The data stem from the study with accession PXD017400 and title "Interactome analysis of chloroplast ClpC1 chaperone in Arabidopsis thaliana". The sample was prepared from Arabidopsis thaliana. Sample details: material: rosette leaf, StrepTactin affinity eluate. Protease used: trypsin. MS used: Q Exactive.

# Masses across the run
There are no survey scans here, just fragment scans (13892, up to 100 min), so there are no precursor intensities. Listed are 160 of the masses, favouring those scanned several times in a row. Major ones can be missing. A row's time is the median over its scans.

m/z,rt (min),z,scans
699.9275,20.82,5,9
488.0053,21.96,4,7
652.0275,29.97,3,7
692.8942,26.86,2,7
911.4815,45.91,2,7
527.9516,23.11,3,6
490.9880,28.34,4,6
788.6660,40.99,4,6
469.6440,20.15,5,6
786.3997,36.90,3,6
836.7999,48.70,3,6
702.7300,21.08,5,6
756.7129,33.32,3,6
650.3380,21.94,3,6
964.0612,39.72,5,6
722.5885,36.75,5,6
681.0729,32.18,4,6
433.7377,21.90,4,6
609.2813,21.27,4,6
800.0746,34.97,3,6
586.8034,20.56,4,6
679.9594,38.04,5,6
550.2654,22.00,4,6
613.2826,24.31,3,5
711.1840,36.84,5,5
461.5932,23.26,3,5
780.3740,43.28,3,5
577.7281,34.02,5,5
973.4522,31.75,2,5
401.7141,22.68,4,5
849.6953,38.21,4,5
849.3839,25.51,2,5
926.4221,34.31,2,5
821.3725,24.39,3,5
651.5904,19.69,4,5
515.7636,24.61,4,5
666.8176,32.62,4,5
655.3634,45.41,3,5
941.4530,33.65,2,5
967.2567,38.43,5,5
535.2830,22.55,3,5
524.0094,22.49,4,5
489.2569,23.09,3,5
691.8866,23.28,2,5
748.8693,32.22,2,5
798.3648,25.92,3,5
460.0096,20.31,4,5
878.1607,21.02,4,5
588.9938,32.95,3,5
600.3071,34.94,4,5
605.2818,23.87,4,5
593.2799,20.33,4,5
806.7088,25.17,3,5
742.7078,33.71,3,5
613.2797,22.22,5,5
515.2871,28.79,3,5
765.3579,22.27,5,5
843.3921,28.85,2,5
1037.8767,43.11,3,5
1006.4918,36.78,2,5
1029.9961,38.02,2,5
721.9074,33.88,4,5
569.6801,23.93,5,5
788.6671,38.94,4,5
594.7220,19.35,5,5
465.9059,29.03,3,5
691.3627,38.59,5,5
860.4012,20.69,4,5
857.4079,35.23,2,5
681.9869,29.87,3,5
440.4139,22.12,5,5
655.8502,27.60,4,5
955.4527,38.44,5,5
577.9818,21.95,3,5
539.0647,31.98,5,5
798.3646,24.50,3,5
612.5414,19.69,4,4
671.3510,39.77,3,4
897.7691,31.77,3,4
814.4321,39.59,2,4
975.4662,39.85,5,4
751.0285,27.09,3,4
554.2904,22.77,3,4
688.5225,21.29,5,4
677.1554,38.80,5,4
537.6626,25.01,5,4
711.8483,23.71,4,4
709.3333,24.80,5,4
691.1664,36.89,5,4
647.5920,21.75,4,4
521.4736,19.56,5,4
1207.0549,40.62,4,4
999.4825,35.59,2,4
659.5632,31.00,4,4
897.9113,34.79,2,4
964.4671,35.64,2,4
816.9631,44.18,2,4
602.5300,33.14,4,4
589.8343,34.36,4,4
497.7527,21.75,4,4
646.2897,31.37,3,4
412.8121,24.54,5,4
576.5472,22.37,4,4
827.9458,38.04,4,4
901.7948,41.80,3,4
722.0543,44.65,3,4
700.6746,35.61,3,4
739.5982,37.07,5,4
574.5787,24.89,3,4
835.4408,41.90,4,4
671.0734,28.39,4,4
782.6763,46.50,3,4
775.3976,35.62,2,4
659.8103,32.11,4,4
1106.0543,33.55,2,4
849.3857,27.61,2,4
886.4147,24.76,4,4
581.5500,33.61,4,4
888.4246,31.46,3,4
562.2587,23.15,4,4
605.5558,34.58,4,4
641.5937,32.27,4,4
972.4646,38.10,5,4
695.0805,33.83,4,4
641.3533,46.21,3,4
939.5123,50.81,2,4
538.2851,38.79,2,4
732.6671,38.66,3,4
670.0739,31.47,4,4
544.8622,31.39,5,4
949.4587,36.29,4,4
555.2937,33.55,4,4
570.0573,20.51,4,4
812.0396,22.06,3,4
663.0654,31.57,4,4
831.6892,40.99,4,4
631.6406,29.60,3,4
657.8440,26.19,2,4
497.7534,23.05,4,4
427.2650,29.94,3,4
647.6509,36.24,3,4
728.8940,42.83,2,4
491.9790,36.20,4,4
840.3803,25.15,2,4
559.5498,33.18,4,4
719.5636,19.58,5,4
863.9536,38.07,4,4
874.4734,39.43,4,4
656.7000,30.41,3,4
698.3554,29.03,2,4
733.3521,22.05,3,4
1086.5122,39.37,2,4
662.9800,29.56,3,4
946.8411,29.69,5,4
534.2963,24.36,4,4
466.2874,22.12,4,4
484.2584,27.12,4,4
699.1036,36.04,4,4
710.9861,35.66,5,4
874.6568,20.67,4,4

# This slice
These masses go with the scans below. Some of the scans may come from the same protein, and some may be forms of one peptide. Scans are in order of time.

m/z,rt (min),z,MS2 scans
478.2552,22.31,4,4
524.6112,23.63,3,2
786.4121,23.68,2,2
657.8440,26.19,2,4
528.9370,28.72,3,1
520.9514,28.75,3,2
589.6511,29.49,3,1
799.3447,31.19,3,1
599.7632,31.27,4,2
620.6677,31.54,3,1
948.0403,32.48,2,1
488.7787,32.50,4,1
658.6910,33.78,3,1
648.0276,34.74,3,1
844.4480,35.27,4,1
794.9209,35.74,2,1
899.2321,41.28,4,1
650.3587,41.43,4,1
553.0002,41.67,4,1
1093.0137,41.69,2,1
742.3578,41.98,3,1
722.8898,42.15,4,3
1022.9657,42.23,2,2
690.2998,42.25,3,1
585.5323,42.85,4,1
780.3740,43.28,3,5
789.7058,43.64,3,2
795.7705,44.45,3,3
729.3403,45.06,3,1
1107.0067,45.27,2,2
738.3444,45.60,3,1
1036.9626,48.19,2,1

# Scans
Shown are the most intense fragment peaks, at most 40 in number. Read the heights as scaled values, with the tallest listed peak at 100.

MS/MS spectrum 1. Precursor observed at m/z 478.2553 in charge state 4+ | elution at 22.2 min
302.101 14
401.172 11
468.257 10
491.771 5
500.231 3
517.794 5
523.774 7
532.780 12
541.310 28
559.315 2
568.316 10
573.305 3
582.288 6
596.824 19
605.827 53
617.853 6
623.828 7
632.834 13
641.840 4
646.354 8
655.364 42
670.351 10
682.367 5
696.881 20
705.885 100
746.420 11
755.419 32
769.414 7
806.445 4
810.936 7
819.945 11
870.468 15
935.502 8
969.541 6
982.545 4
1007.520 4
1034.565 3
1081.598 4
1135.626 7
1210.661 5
Candidate sequences:
  VGDEVTVEVLRGDHKEK (confidence 99%)
From: Protease Do-like 1, chloroplastic (DEGP1, O22609)
Assigned peaks: b4 401.17, y8²⁺ 491.77, b5 500.23, y4 541.31, y10-H2O²⁺ 596.82, y10²⁺ 605.83, y11-H2O²⁺ 646.35, y11²⁺ 655.36, y12-H2O²⁺ 696.88, y12²⁺ 705.89, y13-H2O²⁺ 746.42, y13²⁺ 755.42, y14-H2O²⁺ 810.94, y14²⁺ 819.95, y8 982.55, y9 1081.60, y10 1210.66

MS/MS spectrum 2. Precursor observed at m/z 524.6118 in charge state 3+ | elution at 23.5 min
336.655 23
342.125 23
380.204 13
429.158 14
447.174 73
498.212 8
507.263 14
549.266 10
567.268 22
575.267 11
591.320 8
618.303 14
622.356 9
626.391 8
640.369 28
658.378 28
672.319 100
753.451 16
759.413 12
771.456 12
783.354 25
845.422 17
Candidate sequences:
  EKISVTLEPKPDES (confidence 90%)
From: Protease Do-like 1, chloroplastic (DEGP1, O22609)
Assigned peaks: y4-H2O 429.16, y4 447.17, y10-NH3²⁺ 549.27, y5 575.27, b6-H2O 640.37, b6 658.38, y6 672.32, b7-H2O 753.45, b7 771.46, y7-H2O 783.35

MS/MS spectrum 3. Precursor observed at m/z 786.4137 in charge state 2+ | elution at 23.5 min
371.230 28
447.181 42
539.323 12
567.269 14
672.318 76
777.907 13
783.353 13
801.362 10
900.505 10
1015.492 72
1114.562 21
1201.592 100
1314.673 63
Candidate sequences:
  EKISVTLEPKPDES (confidence 99%)
From: Protease Do-like 1, chloroplastic (DEGP1, O22609)
Assigned peaks: b3 371.23, b5-H2O 539.32, y6 672.32, prec-NH3²⁺ 777.91, y7-H2O 783.35, y7 801.36, b8 900.51, y9 1015.49, y10 1114.56, y11 1201.59, y12 1314.67

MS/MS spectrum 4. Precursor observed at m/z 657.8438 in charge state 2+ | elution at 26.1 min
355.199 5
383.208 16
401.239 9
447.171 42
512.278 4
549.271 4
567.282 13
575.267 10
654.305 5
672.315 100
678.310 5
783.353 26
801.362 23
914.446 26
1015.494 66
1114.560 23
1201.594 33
Compared with scan 3, this peptide measures about 257.14 Da lighter. Shared peaks include that scan's y6, y7, y9, y10 and y11.
Candidate sequences:
  ISVTLEPKPDES (confidence 99%)
From: Protease Do-like 1, chloroplastic (DEGP1, O22609)
Assigned peaks: internal-EPK 355.20, b4 401.24, y4 447.17, y10-NH3²⁺ 549.27, y5 575.27, y6-H2O 654.31, y6 672.32, y7-H2O 783.35, y7 801.36, y8 914.45, y9 1015.49, y10 1114.56, y11 1201.59

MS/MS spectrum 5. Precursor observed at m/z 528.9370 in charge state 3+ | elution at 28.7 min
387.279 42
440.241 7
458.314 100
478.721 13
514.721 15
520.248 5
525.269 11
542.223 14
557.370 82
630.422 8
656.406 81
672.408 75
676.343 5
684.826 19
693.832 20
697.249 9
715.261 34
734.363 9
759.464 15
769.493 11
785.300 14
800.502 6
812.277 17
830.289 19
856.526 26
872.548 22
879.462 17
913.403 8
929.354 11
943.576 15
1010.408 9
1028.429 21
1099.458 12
Candidate sequences:
  VVGFDQDKDVAVLR with an aluminium ion in place of three protons (+23.958 Da) (unlocalised) (confidence 90%)
From: Protease Do-like 1, chloroplastic (DEGP1, O22609)
Assigned peaks: y3 387.28, y4 458.31, b9²⁺ 514.72, b5 542.22, y5 557.37, y6 672.41, y12-H2O²⁺ 684.83, y12²⁺ 693.83, y13-H2O²⁺ 734.36, b7 785.30, y7 800.50, b8 913.40, b9-H2O 1010.41, b9 1028.43

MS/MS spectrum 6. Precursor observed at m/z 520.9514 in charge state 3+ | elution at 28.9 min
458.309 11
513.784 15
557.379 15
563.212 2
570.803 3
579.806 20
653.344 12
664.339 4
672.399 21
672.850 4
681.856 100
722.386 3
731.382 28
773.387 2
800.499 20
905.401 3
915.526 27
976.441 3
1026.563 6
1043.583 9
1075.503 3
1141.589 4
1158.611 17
Against scan 5, this peptide measures about 23.96 Da lighter. Shared peaks include that scan's y4, y5, y6 and y7. Shifted by that mass, divided by the ion's charge: that scan's y12²⁺ to 681.86.
Candidate sequences:
  VVGFDQDKDVAVLR (confidence 99%)
From: Protease Do-like 1, chloroplastic (DEGP1, O22609)
Assigned peaks: y4 458.31, y9-NH3²⁺ 513.78, y5 557.38, y10-H2O²⁺ 570.80, y10²⁺ 579.81, y11²⁺ 653.34, y6 672.40, y12-H2O²⁺ 672.85, y12²⁺ 681.86, y13-H2O²⁺ 722.39, y13²⁺ 731.38, y7 800.50, y8 915.53, y9-NH3 1026.56, y9 1043.58, y10-NH3 1141.59, y10 1158.61

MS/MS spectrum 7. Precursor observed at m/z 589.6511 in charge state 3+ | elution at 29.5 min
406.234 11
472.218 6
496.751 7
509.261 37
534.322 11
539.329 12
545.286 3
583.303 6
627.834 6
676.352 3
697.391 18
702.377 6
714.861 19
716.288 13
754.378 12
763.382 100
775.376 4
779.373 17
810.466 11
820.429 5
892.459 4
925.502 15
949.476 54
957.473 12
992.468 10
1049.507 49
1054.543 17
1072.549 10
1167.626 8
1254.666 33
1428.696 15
Candidate sequences:
  KLPC(+71.04)SLEDLYKGTTK (confidence 90%)
From: At2g20550 (At2g20550, Q9SIL4)
Assigned peaks: y4 406.23, y13³⁺ 509.26, y5 534.32, y11²⁺ 627.83, y6 697.39, y12²⁺ 714.86, internal-PC(+71.04)SLED 716.29, y13-H2O²⁺ 754.38, y13²⁺ 763.38, y7 810.47, y8 925.50, b8 957.47, y9 1054.54, y10 1167.63, y11 1254.67, y12 1428.70

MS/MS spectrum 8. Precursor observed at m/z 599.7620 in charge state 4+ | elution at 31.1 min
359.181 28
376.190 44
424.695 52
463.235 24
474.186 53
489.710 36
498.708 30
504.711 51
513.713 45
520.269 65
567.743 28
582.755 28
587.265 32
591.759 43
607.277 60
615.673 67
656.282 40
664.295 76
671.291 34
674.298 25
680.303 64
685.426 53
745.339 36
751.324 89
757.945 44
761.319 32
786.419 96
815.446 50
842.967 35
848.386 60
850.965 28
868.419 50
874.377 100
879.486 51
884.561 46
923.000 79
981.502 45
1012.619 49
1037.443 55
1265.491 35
Candidate sequences: unassigned

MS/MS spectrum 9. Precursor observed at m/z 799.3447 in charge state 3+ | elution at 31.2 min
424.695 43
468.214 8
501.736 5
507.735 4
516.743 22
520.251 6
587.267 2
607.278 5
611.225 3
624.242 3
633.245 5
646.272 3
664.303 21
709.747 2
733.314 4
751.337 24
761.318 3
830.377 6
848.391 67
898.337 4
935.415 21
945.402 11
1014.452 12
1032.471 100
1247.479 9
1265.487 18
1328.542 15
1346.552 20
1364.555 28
Candidate sequences:
  DKDDISAEYFGVPSPSGSGSSGGR with an aluminium ion in place of three protons (+23.958 Da) (unlocalised) (confidence 40%)
From: At2g20550 (At2g20550, Q9SIL4), if the peptide is right
Assigned peaks: y10²⁺ 424.70, y11²⁺ 468.21, y12-H2O²⁺ 507.74, y12²⁺ 516.74, y6 520.25, y7 607.28, b5 611.23, b11-H2O²⁺ 624.24, b11²⁺ 633.25, y8 664.30, y9-H2O 733.31, y9 751.34, y10-H2O 830.38, y10 848.39, b8 898.34, y11 935.42, y12-H2O 1014.45, y12 1032.47, b11-H2O 1247.48, b11 1265.49, b12-H2O 1346.55, b12 1364.56

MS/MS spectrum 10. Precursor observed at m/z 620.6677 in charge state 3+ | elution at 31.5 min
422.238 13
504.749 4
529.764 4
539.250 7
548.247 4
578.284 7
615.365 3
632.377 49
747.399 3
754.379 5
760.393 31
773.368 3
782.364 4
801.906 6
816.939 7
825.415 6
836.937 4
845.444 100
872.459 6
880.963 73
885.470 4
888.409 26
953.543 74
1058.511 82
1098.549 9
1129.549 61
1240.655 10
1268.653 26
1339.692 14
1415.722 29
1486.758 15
Candidate sequences:
  VAGITLRGESEDPLFQK (confidence 90%)
From: Leucine-rich repeat-containing N-terminal plant-type domain-containing protein (At5g12940, A0A5S9Y5U7)
Assigned peaks: y3 422.24, y5 632.38, y6 747.40, y13²⁺ 760.39, y14²⁺ 816.94, y15-NH3²⁺ 836.94, y15²⁺ 845.44, y16-NH3²⁺ 872.46, y16²⁺ 880.96

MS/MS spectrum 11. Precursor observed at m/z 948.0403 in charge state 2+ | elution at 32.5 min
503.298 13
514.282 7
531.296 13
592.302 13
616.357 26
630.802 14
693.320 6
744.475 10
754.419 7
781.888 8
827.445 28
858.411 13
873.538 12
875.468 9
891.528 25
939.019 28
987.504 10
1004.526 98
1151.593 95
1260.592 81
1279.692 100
Candidate sequences:
  IKFNIKFPTTLTSEQK (confidence 90%)
From: At2g20550 (At2g20550, Q9SIL4)
Assigned peaks: b4 503.30, b6 744.48, y14²⁺ 827.45, b7-H2O 873.54, y9-NH3 987.50, y9 1004.53, y10 1151.59, y11 1279.69

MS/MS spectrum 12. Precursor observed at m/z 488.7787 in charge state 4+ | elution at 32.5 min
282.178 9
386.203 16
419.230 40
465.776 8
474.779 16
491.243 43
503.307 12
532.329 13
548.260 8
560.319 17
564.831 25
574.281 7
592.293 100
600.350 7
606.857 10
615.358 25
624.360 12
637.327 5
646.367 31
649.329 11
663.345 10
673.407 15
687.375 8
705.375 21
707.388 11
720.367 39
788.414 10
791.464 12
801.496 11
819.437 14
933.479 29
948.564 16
Candidate sequences:
  (+57.02)-IKFNIKFPTTLTSEQK (confidence 25%)
  IK(+57.02)FNIKFPTTLTSEQK (confidence 15%)
From: At2g20550 (At2g20550, Q9SIL4), if the peptide is right
Assigned peaks (first sequence): b2-NH3 282.18, y3-H2O 386.20, b7-H2O²⁺ 465.78, y4 491.24, b4 560.32, b9-H2O²⁺ 564.83, y5-H2O 574.28, y5 592.29, b10-H2O²⁺ 615.36, b10²⁺ 624.36, b5 673.41, y6 705.38, y7-H2O 788.41, b6 801.50, b7 948.56

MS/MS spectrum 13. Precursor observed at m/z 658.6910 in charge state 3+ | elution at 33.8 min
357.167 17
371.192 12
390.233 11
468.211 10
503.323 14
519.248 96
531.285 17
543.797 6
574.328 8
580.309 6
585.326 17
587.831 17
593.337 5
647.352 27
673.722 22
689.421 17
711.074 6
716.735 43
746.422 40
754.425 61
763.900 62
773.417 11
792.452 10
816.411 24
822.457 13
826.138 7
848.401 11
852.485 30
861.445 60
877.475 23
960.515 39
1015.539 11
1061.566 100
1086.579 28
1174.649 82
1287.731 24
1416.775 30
Candidate sequences:
  TTQVQEILTVDVKPGW(+31.99)K (confidence 85%)
From: At2g20550 (At2g20550, Q9SIL4)
Assigned peaks: internal-QEI 371.19, y9²⁺ 531.29, y10²⁺ 587.83, y5 647.35, y6 746.42, y14²⁺ 822.46, y7 861.45, y15-H2O²⁺ 877.48, y8 960.52, y9 1061.57, y10 1174.65, y11 1287.73, y12 1416.78

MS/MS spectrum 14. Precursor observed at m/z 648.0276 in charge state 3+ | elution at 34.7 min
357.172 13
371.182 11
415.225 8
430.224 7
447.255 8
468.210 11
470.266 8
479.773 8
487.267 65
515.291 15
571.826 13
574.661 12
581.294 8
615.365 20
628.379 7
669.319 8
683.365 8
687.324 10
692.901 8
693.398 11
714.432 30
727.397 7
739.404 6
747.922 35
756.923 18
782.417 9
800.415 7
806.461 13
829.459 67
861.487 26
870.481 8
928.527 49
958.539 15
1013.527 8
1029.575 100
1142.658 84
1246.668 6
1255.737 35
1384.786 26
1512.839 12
Relative to scan 13, this peptide measures about 31.99 Da lighter. Moved by the same mass: scan 13's y5 to 615.37, y6 to 714.43, y7 to 829.46, y8 to 928.53, y9 to 1029.58.
Candidate sequences:
  TTQVQEILTVDVKPGWK (confidence 99%)
From: At2g20550 (At2g20550, Q9SIL4)
Assigned peaks: y7²⁺ 415.23, b4 430.22, y4 487.27, y9²⁺ 515.29, y10²⁺ 571.83, y5 615.37, y11²⁺ 628.38, b6-H2O 669.32, b6 687.32, y12²⁺ 692.90, y12²⁺ isotope 693.40, y6 714.43, y13-H2O²⁺ 747.92, y13²⁺ 756.92, b7-H2O 782.42, b7 800.42, y14²⁺ 806.46, y7 829.46, y15-H2O²⁺ 861.49, y15²⁺ 870.48, y8 928.53, y9 1029.58, y10 1142.66, y11 1255.74, y12 1384.79, y13 1512.84

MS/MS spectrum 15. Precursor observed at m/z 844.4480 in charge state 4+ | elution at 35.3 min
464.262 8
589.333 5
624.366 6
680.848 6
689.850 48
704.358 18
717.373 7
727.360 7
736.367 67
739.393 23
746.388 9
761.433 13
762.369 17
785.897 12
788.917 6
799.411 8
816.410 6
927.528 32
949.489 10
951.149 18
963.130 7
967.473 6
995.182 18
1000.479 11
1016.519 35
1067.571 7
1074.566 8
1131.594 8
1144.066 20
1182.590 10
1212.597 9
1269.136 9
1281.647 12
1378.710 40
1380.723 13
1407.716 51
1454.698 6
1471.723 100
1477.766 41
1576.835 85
Candidate sequences:
  LTIPVNTVIHPEYVEVVPNEGM(+15.99)PLQKDQAK (confidence 90%)
From: At2g20550 (At2g20550, Q9SIL4)
Assigned peaks: y8²⁺ 464.26, y5 589.33, y13-H2O²⁺ 727.36, y13²⁺ 736.37, y14²⁺ 785.90, y8 927.53, y17²⁺ 949.49, y25³⁺ 951.15, y27³⁺ 1016.52, y9 1074.57, y10 1131.59, y20²⁺ 1144.07, y21²⁺ 1212.60, y22²⁺ 1269.14, y13-CH4SO 1407.72, y13-NH3 1454.70, y13 1471.72

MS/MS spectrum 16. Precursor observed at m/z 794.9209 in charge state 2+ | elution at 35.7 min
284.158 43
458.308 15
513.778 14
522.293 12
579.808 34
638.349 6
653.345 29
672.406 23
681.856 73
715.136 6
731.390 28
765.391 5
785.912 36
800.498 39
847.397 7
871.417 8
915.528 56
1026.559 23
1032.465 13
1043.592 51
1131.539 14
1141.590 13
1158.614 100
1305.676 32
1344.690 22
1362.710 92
Relative to scan 6, this peptide measures about 27.99 Da heavier. The peaks in common include that scan's y7, y8, y9, y10, y10²⁺, y11²⁺, y12²⁺ and y13²⁺.
Candidate sequences:
  (+27.99)-VVGFDQDKDVAVLR (confidence 90%)
From: Protease Do-like 1, chloroplastic (DEGP1, O22609)
Assigned peaks: b3 284.16, y4 458.31, y9-NH3²⁺ 513.78, y9²⁺ 522.29, y10²⁺ 579.81, y11²⁺ 653.35, y6 672.41, y12²⁺ 681.86, y13²⁺ 731.39, prec-H2O²⁺ 785.91, y7 800.50, y8 915.53, y9-NH3 1026.56, b9 1032.47, y9 1043.59, b10 1131.54, y10-NH3 1141.59, y10 1158.61, y11 1305.68, y12-H2O 1344.69, y12 1362.71

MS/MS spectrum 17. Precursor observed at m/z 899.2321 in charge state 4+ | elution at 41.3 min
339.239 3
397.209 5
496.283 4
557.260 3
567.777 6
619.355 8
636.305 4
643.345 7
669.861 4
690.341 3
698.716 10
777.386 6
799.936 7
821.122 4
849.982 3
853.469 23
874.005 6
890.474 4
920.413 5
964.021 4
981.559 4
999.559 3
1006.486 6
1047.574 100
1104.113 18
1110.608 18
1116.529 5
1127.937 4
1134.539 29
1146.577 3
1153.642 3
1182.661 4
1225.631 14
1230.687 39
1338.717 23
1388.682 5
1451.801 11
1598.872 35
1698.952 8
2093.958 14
Candidate sequences:
  ITFSEKGNEQPGVIPADLVFIIDEKPHPVFTR (confidence 90%)
From: At2g20550 (At2g20550, Q9SIL4)
Assigned peaks: internal-IPAD 397.21, b10²⁺ 567.78, y5 619.36, b12-NH3²⁺ 636.31, internal-PADLVF 643.35, y11²⁺ 669.86, y18³⁺ 698.72, y13²⁺ 799.94, y7 853.47, y8 981.56, b9 1006.49, y18²⁺ 1047.57, y19²⁺ 1104.11, y9 1110.61, b10-H2O 1116.53, b10 1134.54, y20²⁺ 1153.64, y10 1225.63, y22²⁺ 1230.69, y11 1338.72, y12 1451.80, y13 1598.87

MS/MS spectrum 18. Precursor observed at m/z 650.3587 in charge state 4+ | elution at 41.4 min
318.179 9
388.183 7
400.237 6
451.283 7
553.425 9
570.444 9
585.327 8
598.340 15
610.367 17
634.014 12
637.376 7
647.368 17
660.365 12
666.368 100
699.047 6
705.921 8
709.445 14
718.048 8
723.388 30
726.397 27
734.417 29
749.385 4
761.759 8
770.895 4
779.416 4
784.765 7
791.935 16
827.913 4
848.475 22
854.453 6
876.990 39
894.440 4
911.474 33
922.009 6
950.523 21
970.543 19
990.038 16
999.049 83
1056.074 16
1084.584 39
Candidate sequences:
  VFAIGNPFGLDH(+57.02)TLTTGVISGLRR (confidence 30%)
  VFAIGNPFGLD(+57.02)HTLTTGVISGLRR (confidence 5%)
From: Protease Do-like 1, chloroplastic (DEGP1, O22609), if the peptide is right
Assigned peaks (first sequence): b3 318.18, y17³⁺ 634.01, y12²⁺ 637.38, y18³⁺ 666.37, y20³⁺ 723.39, y13²⁺ 734.42, y22³⁺ 784.77, y14²⁺ 791.94, y15²⁺ 848.48, y16²⁺ 876.99, y17²⁺ 950.52, y18-H2O²⁺ 990.04, y18²⁺ 999.05, y19²⁺ 1056.07, y20²⁺ 1084.58

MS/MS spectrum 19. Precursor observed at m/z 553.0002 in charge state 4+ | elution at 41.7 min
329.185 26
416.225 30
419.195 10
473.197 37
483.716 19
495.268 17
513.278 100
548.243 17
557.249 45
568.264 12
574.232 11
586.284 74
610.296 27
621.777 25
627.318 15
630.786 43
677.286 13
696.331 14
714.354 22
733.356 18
Candidate sequences:
  NKDDIFSEFFEVSNPSGPR with an aluminium ion in place of three protons (+23.958 Da) (unlocalised) (confidence 90%)
From: At2g20550 (At2g20550, Q9SIL4)
Assigned peaks: y4 416.23, b4 473.20, y9²⁺ 483.72, y5-H2O 495.27, y5 513.28, y10-H2O²⁺ 548.24, y10²⁺ 557.25, b5 586.28, y6-NH3 610.30, y11-H2O²⁺ 621.78, y6 627.32, y11²⁺ 630.79, y7 714.35, b6 733.36

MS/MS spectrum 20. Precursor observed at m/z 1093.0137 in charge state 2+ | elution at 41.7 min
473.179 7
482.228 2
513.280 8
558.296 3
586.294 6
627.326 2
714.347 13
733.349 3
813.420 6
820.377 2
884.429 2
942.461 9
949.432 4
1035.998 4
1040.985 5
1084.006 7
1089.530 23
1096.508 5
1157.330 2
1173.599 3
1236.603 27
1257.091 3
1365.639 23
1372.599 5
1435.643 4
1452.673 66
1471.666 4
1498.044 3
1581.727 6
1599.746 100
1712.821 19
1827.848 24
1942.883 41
Compared with scan 19, the neutral mass is about 23.96 Da lighter. Recurring here: that scan's b5, b6, y5, y6 and y7.
Candidate sequences:
  NKDDIFSEFFEVSNPSGPR (confidence 99%)
From: At2g20550 (At2g20550, Q9SIL4)
Assigned peaks: y5 513.28, b5 586.29, y6 627.33, y7 714.35, b6 733.35, y8 813.42, b7 820.38, y9 942.46, b8 949.43, y18²⁺ 1036.00, prec-H2O²⁺ 1084.01, y10 1089.53, b9 1096.51, y11 1236.60, y12 1365.64, b11 1372.60, y13-NH3 1435.64, y13 1452.67, b12 1471.67, y14-H2O 1581.73, y14 1599.75, y15 1712.82, y16 1827.85, y17 1942.88

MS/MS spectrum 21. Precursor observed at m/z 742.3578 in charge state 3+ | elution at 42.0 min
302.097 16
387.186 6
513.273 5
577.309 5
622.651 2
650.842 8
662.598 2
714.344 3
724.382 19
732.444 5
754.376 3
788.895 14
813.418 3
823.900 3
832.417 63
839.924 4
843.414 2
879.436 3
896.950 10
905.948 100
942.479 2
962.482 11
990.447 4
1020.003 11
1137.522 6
Candidate sequences:
  ADDIFSEFFGVSRPSGPSGPR (confidence 99%)
From: At2g20550 (At2g20550, Q9SIL4)
Assigned peaks: b3 302.10, y5 513.27, y12²⁺ 577.31, y13²⁺ 650.84, y14²⁺ 724.38, y8 754.38, y15²⁺ 788.90, y16-NH3²⁺ 823.90, y16²⁺ 832.42, y17-H2O²⁺ 896.95, y17²⁺ 905.95, y18²⁺ 962.48, y19²⁺ 1020.00

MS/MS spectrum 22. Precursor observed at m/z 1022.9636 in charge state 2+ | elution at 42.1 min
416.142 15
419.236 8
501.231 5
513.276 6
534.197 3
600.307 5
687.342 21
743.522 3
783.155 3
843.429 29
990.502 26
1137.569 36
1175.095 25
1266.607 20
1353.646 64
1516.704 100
Candidate sequences:
  NADDIYSEFFGVSSPSGPR (confidence 99%)
From: At2g20550 (At2g20550, Q9SIL4)
Assigned peaks: b4 416.14, y5 513.28, y6 600.31, y7 687.34, y9 843.43, y10 990.50, y11 1137.57, y12 1266.61, y13 1353.65, y14 1516.70

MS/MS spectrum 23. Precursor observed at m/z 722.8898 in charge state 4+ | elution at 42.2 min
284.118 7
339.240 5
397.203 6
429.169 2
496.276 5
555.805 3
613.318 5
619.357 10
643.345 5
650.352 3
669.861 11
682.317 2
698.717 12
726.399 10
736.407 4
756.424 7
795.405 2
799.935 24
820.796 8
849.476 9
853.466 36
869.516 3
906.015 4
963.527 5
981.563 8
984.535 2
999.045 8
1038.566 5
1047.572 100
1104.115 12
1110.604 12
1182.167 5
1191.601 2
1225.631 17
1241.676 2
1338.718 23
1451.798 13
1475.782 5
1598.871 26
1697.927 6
Relative to scan 17, this peptide measures about 705.37 Da lighter. The peaks in common include scan 17's y11, y11²⁺, y12, y13, y13²⁺, y18²⁺, y18³⁺ and y19²⁺. Shifted by that mass: scan 17's b10 to 429.17 (b4 here).
Candidate sequences:
  GNEQPGVIPADLVFIIDEKPHPVFTR (confidence 99%)
From: At2g20550 (At2g20550, Q9SIL4)
Assigned peaks: b4 429.17, internal-PADLV 496.28, y9²⁺ 555.81, y10²⁺ 613.32, y5 619.36, internal-PADLVF 643.35, y11²⁺ 669.86, b7 682.32, y18³⁺ 698.72, y12²⁺ 726.40, y19³⁺ 736.41, y6 756.42, b8 795.41, y13²⁺ 799.94, y22³⁺ 820.80, y14²⁺ 849.48, y7 853.47, y15²⁺ 906.02, y16²⁺ 963.53, y8 981.56, y17²⁺ 999.05, y18-H2O²⁺ 1038.57, y18²⁺ 1047.57, y19²⁺ 1104.12, y9 1110.60, y21²⁺ 1182.17, b12 1191.60, y10 1225.63, y11 1338.72, y12 1451.80, y13 1598.87, y14 1697.93

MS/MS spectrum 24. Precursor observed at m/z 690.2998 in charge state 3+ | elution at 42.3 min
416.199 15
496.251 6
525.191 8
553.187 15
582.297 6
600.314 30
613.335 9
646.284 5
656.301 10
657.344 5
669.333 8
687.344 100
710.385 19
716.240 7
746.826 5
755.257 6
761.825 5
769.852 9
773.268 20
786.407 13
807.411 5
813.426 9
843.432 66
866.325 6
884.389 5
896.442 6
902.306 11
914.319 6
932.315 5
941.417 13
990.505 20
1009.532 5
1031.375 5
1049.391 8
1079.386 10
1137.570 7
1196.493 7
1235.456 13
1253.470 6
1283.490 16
Candidate sequences:
  NADDIYSEFFGVSSPSGPR with an aluminium ion in place of three protons (+23.958 Da) (unlocalised) (confidence 40%)
From: At2g20550 (At2g20550, Q9SIL4), if the peptide is right
Assigned peaks: y5-NH3 496.25, a5 525.19, b5 553.19, y6-H2O 582.30, y6 600.31, y7-H2O 669.33, y7 687.34, b6 716.24, y8 786.41, y9 843.43, b8-H2O 914.32, b8 932.32, y10 990.51, b9 1079.39, y11 1137.57, b11 1283.49

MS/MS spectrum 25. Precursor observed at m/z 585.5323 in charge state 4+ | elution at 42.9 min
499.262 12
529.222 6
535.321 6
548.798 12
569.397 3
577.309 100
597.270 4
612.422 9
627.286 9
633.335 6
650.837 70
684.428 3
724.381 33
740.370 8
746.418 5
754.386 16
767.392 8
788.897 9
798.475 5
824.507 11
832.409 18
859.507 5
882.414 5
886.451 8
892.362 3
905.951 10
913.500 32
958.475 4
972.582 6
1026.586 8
Compared with scan 21, the neutral mass is about 114.05 Da heavier. The peaks in common include scan 21's y8, y12²⁺, y13²⁺, y14²⁺, y15²⁺, y16²⁺ and y17²⁺.
Candidate sequences:
  NADDIFSEFFGVSRPSGPSGPR (confidence 90%)
From: At2g20550 (At2g20550, Q9SIL4)
Assigned peaks: y10²⁺ 499.26, b5 529.22, y11²⁺ 548.80, y12²⁺ 577.31, y13²⁺ 650.84, y14²⁺ 724.38, y8 754.39, y15²⁺ 788.90, y16²⁺ 832.41, b8 892.36, y17²⁺ 905.95
Looks chimeric with: RGGSPGDLFAVIEVIPDPVLKR/4 at m/z 584.58, with y5 612.42, b7 627.29, b8 740.37, b10 958.48

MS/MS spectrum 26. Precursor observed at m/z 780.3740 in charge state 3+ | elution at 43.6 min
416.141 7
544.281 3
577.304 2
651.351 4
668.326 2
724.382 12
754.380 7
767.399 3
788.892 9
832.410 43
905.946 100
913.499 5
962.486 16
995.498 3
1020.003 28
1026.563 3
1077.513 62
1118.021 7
The same neutral mass as scan 25, at another charge. Shared peaks include scan 25's y8, y12²⁺, y14²⁺, y15²⁺, y16²⁺ and y17²⁺.
Candidate sequences:
  NADDIFSEFFGVSRPSGPSGPR (confidence 90%)
From: At2g20550 (At2g20550, Q9SIL4)
Assigned peaks: b4 416.14, y12²⁺ 577.30, y14²⁺ 724.38, y8 754.38, y15²⁺ 788.89, y16²⁺ 832.41, y17²⁺ 905.95, y18²⁺ 962.49, y19²⁺ 1020.00, y20²⁺ 1077.51

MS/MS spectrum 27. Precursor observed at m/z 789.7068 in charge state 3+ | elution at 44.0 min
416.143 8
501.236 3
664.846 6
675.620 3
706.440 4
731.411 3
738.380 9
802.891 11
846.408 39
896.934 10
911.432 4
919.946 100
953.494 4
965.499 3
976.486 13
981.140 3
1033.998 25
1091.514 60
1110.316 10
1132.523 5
Candidate sequences:
  NADDIFSEFFGVSRPS(+27.99)GPSGPR (confidence 10%)
  NADDIFSEFFGVSRPSGPS(+27.99)GPR (confidence 10%)
  NADDIFSEFFGVS(+27.99)RPSGPSGPR (confidence 10%)
From: At2g20550 (At2g20550, Q9SIL4), if the peptide is right
Assigned peaks (first sequence): b4 416.14, y13²⁺ 664.85, y14²⁺ 738.38, y15²⁺ 802.89, y16²⁺ 846.41, y17-NH3²⁺ 911.43, y17²⁺ 919.95, y18²⁺ 976.49, y19²⁺ 1034.00, y20²⁺ 1091.51

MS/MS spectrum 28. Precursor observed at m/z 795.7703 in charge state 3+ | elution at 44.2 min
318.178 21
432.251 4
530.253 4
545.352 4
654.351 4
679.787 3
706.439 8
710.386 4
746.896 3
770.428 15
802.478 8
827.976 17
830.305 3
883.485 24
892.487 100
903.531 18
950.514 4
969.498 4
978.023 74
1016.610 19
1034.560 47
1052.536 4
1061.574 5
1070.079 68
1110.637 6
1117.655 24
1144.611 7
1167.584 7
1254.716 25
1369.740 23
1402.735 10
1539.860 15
Candidate sequences:
  VFAIGNPFGLDHTLTTGVISGLR (confidence 99%)
From: Protease Do-like 1, chloroplastic (DEGP1, O22609)
Assigned peaks: b3 318.18, y4 432.25, y15²⁺ 770.43, y8 802.48, y17-H2O²⁺ 883.49, y17²⁺ 892.49, y9 903.53, y19-NH3²⁺ 969.50, y19²⁺ 978.02, y10 1016.61, y20²⁺ 1034.56, y21-NH3²⁺ 1061.57, y21²⁺ 1070.08, y11 1117.66, y12 1254.72, y13 1369.74, y15 1539.86

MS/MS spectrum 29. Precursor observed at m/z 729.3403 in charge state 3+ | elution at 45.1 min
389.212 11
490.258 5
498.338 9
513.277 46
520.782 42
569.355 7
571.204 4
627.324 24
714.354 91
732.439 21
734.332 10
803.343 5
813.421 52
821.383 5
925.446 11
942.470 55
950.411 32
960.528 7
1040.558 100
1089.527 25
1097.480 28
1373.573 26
Against scan 20, the neutral mass is about 0.99 Da heavier. Recurring here: scan 20's y5, y6, y7, y8, y9 and y10. Moved by the same mass: scan 20's b6 to 734.33, b8 to 950.41, b9 to 1097.48, b11 to 1373.57.
Candidate sequences:
  N(+0.98)KDDIFSEFFEVSNPSGPR (confidence 90%)
From: At2g20550 (At2g20550, Q9SIL4)
Assigned peaks: y5 513.28, y6 627.32, y7 714.35, b6 734.33, b7-H2O 803.34, y8 813.42, b7 821.38, y9-NH3 925.45, y9 942.47, b8 950.41, y10 1089.53, b9 1097.48, b11 1373.57

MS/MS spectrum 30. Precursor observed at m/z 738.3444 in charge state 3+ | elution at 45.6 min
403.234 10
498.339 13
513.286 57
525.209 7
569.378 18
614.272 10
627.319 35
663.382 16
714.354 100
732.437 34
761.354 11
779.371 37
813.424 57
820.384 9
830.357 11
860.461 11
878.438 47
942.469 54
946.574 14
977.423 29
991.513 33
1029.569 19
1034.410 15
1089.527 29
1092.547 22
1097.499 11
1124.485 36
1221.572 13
Against scan 20, this peptide measures about 28.00 Da heavier. Recurring here: that scan's y5, y6, y7, y8, y9 and y10. Shifted by that mass: that scan's b6 to 761.35, b8 to 977.42, b9 to 1124.49.
Candidate sequences:
  (+27.99)-NKDDIFSEFFEVSNPSGPR (confidence 50%)
  NKDDIFS(+27.99)EFFEVSNPSGPR (confidence 5%)
From: At2g20550 (At2g20550, Q9SIL4), if the peptide is right
Assigned peaks (first sequence): y5 513.29, b5 614.27, y6 627.32, y7 714.35, b6 761.35, y8 813.42, b7-H2O 830.36, y9 942.47, b8 977.42, y10 1089.53, b9 1124.49

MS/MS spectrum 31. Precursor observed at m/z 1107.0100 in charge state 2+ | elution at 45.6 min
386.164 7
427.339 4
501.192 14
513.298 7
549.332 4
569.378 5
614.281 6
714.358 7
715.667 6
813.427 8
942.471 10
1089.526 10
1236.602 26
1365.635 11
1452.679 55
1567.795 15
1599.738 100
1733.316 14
Compared with scan 20, this peptide measures about 27.99 Da heavier. The peaks in common include scan 20's y7, y8, y9, y10, y11, y12, y13 and y14. Shifted by that mass: that scan's b5 to 614.28.
Candidate sequences:
  (+27.99)-NKDDIFSEFFEVSNPSGPR (confidence 80%)
  NK(+27.99)DDIFSEFFEVSNPSGPR (confidence 10%)
From: At2g20550 (At2g20550, Q9SIL4)
Assigned peaks (first sequence): b3 386.16, b4 501.19, b5 614.28, y7 714.36, y8 813.43, y9 942.47, y10 1089.53, y11 1236.60, y12 1365.64, y13 1452.68, y14 1599.74

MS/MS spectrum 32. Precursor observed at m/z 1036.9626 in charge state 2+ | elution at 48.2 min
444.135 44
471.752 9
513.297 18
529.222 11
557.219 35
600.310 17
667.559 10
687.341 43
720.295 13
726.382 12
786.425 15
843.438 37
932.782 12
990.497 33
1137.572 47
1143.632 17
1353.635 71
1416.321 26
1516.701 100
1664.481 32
Compared with scan 22, the neutral mass is about 28.00 Da heavier. The peaks in common include that scan's y6, y7, y9, y10, y11, y13 and y14. Moved by the same mass: scan 22's b4 to 444.14.
Candidate sequences:
  (+27.99)-NADDIYSEFFGVSSPSGPR (confidence 85%)
From: At2g20550 (At2g20550, Q9SIL4)
Assigned peaks: b4 444.14, a5 529.22, b5 557.22, y6 600.31, y7 687.34, b6 720.30, y9 843.44, y10 990.50, y11 1137.57, y13 1353.64, y14 1516.70

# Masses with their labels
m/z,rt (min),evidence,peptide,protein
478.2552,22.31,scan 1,VGDEVTVEVLRGDHKEK,DEGP1
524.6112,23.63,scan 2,EKISVTLEPKPDES,DEGP1
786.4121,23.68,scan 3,EKISVTLEPKPDES,DEGP1
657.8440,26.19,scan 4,ISVTLEPKPDES,DEGP1
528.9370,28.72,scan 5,"VVGFDQDKDVAVLR plus an aluminium ion in place of three protons (+23.958 Da), site not determined",DEGP1
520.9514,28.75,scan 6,VVGFDQDKDVAVLR,DEGP1
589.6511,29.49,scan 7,KLPC(+71.04)SLEDLYKGTTK,At2g20550 (Q9SIL4)
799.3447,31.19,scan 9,"DKDDISAEYFGVPSPSGSGSSGGR plus an aluminium ion in place of three protons (+23.958 Da), site not determined (only a guess)","At2g20550 (Q9SIL4), if the peptide is right"
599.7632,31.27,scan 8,unlabelled,-
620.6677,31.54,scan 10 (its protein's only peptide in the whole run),VAGITLRGESEDPLFQK,Leucine-rich repeat-containing N-terminal plant-type domain-containing protein (A0A5S9Y5U7) (rests on one peptide)
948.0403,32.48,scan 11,IKFNIKFPTTLTSEQK,At2g20550 (Q9SIL4)
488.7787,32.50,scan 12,(+57.02)-IKFNIKFPTTLTSEQK (only a guess),"At2g20550 (Q9SIL4), if the peptide is right"
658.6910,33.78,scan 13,TTQVQEILTVDVKPGW(+31.99)K,At2g20550 (Q9SIL4)
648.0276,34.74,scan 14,TTQVQEILTVDVKPGWK,At2g20550 (Q9SIL4)
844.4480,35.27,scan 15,LTIPVNTVIHPEYVEVVPNEGM(+15.99)PLQKDQAK,At2g20550 (Q9SIL4)
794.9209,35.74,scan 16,(+27.99)-VVGFDQDKDVAVLR,DEGP1
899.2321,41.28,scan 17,ITFSEKGNEQPGVIPADLVFIIDEKPHPVFTR,At2g20550 (Q9SIL4)
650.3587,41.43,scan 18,VFAIGNPFGLDH(+57.02)TLTTGVISGLRR (only a guess),"DEGP1, if the peptide is right"
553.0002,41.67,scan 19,"NKDDIFSEFFEVSNPSGPR plus an aluminium ion in place of three protons (+23.958 Da), site not determined",At2g20550 (Q9SIL4)
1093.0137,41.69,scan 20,NKDDIFSEFFEVSNPSGPR,At2g20550 (Q9SIL4)
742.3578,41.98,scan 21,ADDIFSEFFGVSRPSGPSGPR,At2g20550 (Q9SIL4)
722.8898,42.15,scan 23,GNEQPGVIPADLVFIIDEKPHPVFTR,At2g20550 (Q9SIL4)
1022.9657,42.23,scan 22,NADDIYSEFFGVSSPSGPR,At2g20550 (Q9SIL4)
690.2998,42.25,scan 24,NADDIYSEFFGVSSPSGPR with an aluminium ion in place of three protons (+23.958 Da) (unlocalised) (only a guess),"At2g20550 (Q9SIL4), if the peptide is right"
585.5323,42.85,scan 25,NADDIFSEFFGVSRPSGPSGPR,At2g20550 (Q9SIL4)
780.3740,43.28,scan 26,NADDIFSEFFGVSRPSGPSGPR,At2g20550 (Q9SIL4)
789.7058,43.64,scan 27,NADDIFSEFFGVSRPS(+27.99)GPSGPR (only a guess),"At2g20550 (Q9SIL4), if the peptide is right"
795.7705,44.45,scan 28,VFAIGNPFGLDHTLTTGVISGLR,DEGP1
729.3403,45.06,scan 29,N(+0.98)KDDIFSEFFEVSNPSGPR,At2g20550 (Q9SIL4)
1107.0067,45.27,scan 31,(+27.99)-NKDDIFSEFFEVSNPSGPR (site uncertain),At2g20550 (Q9SIL4)
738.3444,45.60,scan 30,(+27.99)-NKDDIFSEFFEVSNPSGPR (uncertain),"At2g20550 (Q9SIL4), if the peptide is right"
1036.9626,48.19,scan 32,(+27.99)-NADDIYSEFFGVSSPSGPR,At2g20550 (Q9SIL4)

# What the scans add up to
- Scans 1, 2, 3, 4, 5, 6, 16 and 28: 5 peptides of Protease Do-like 1, chloroplastic (DEGP1, O22609). These scans cover residues 195-208, 233-255 and 411-439 of its 439 residues. Scan 18 may belong here too.
- Scans 7, 11, 13, 14, 15, 17, 19, 20, 21, 22, 23, 25, 26, 29, 31 and 32: 10 peptides of At2g20550 (At2g20550, Q9SIL4). These scans cover residues 6-65, 113-127, 142-158, 163-194, 226-255 and 261-276 of its 284 residues. Scans 9, 12, 24, 27 and 30 may belong here too.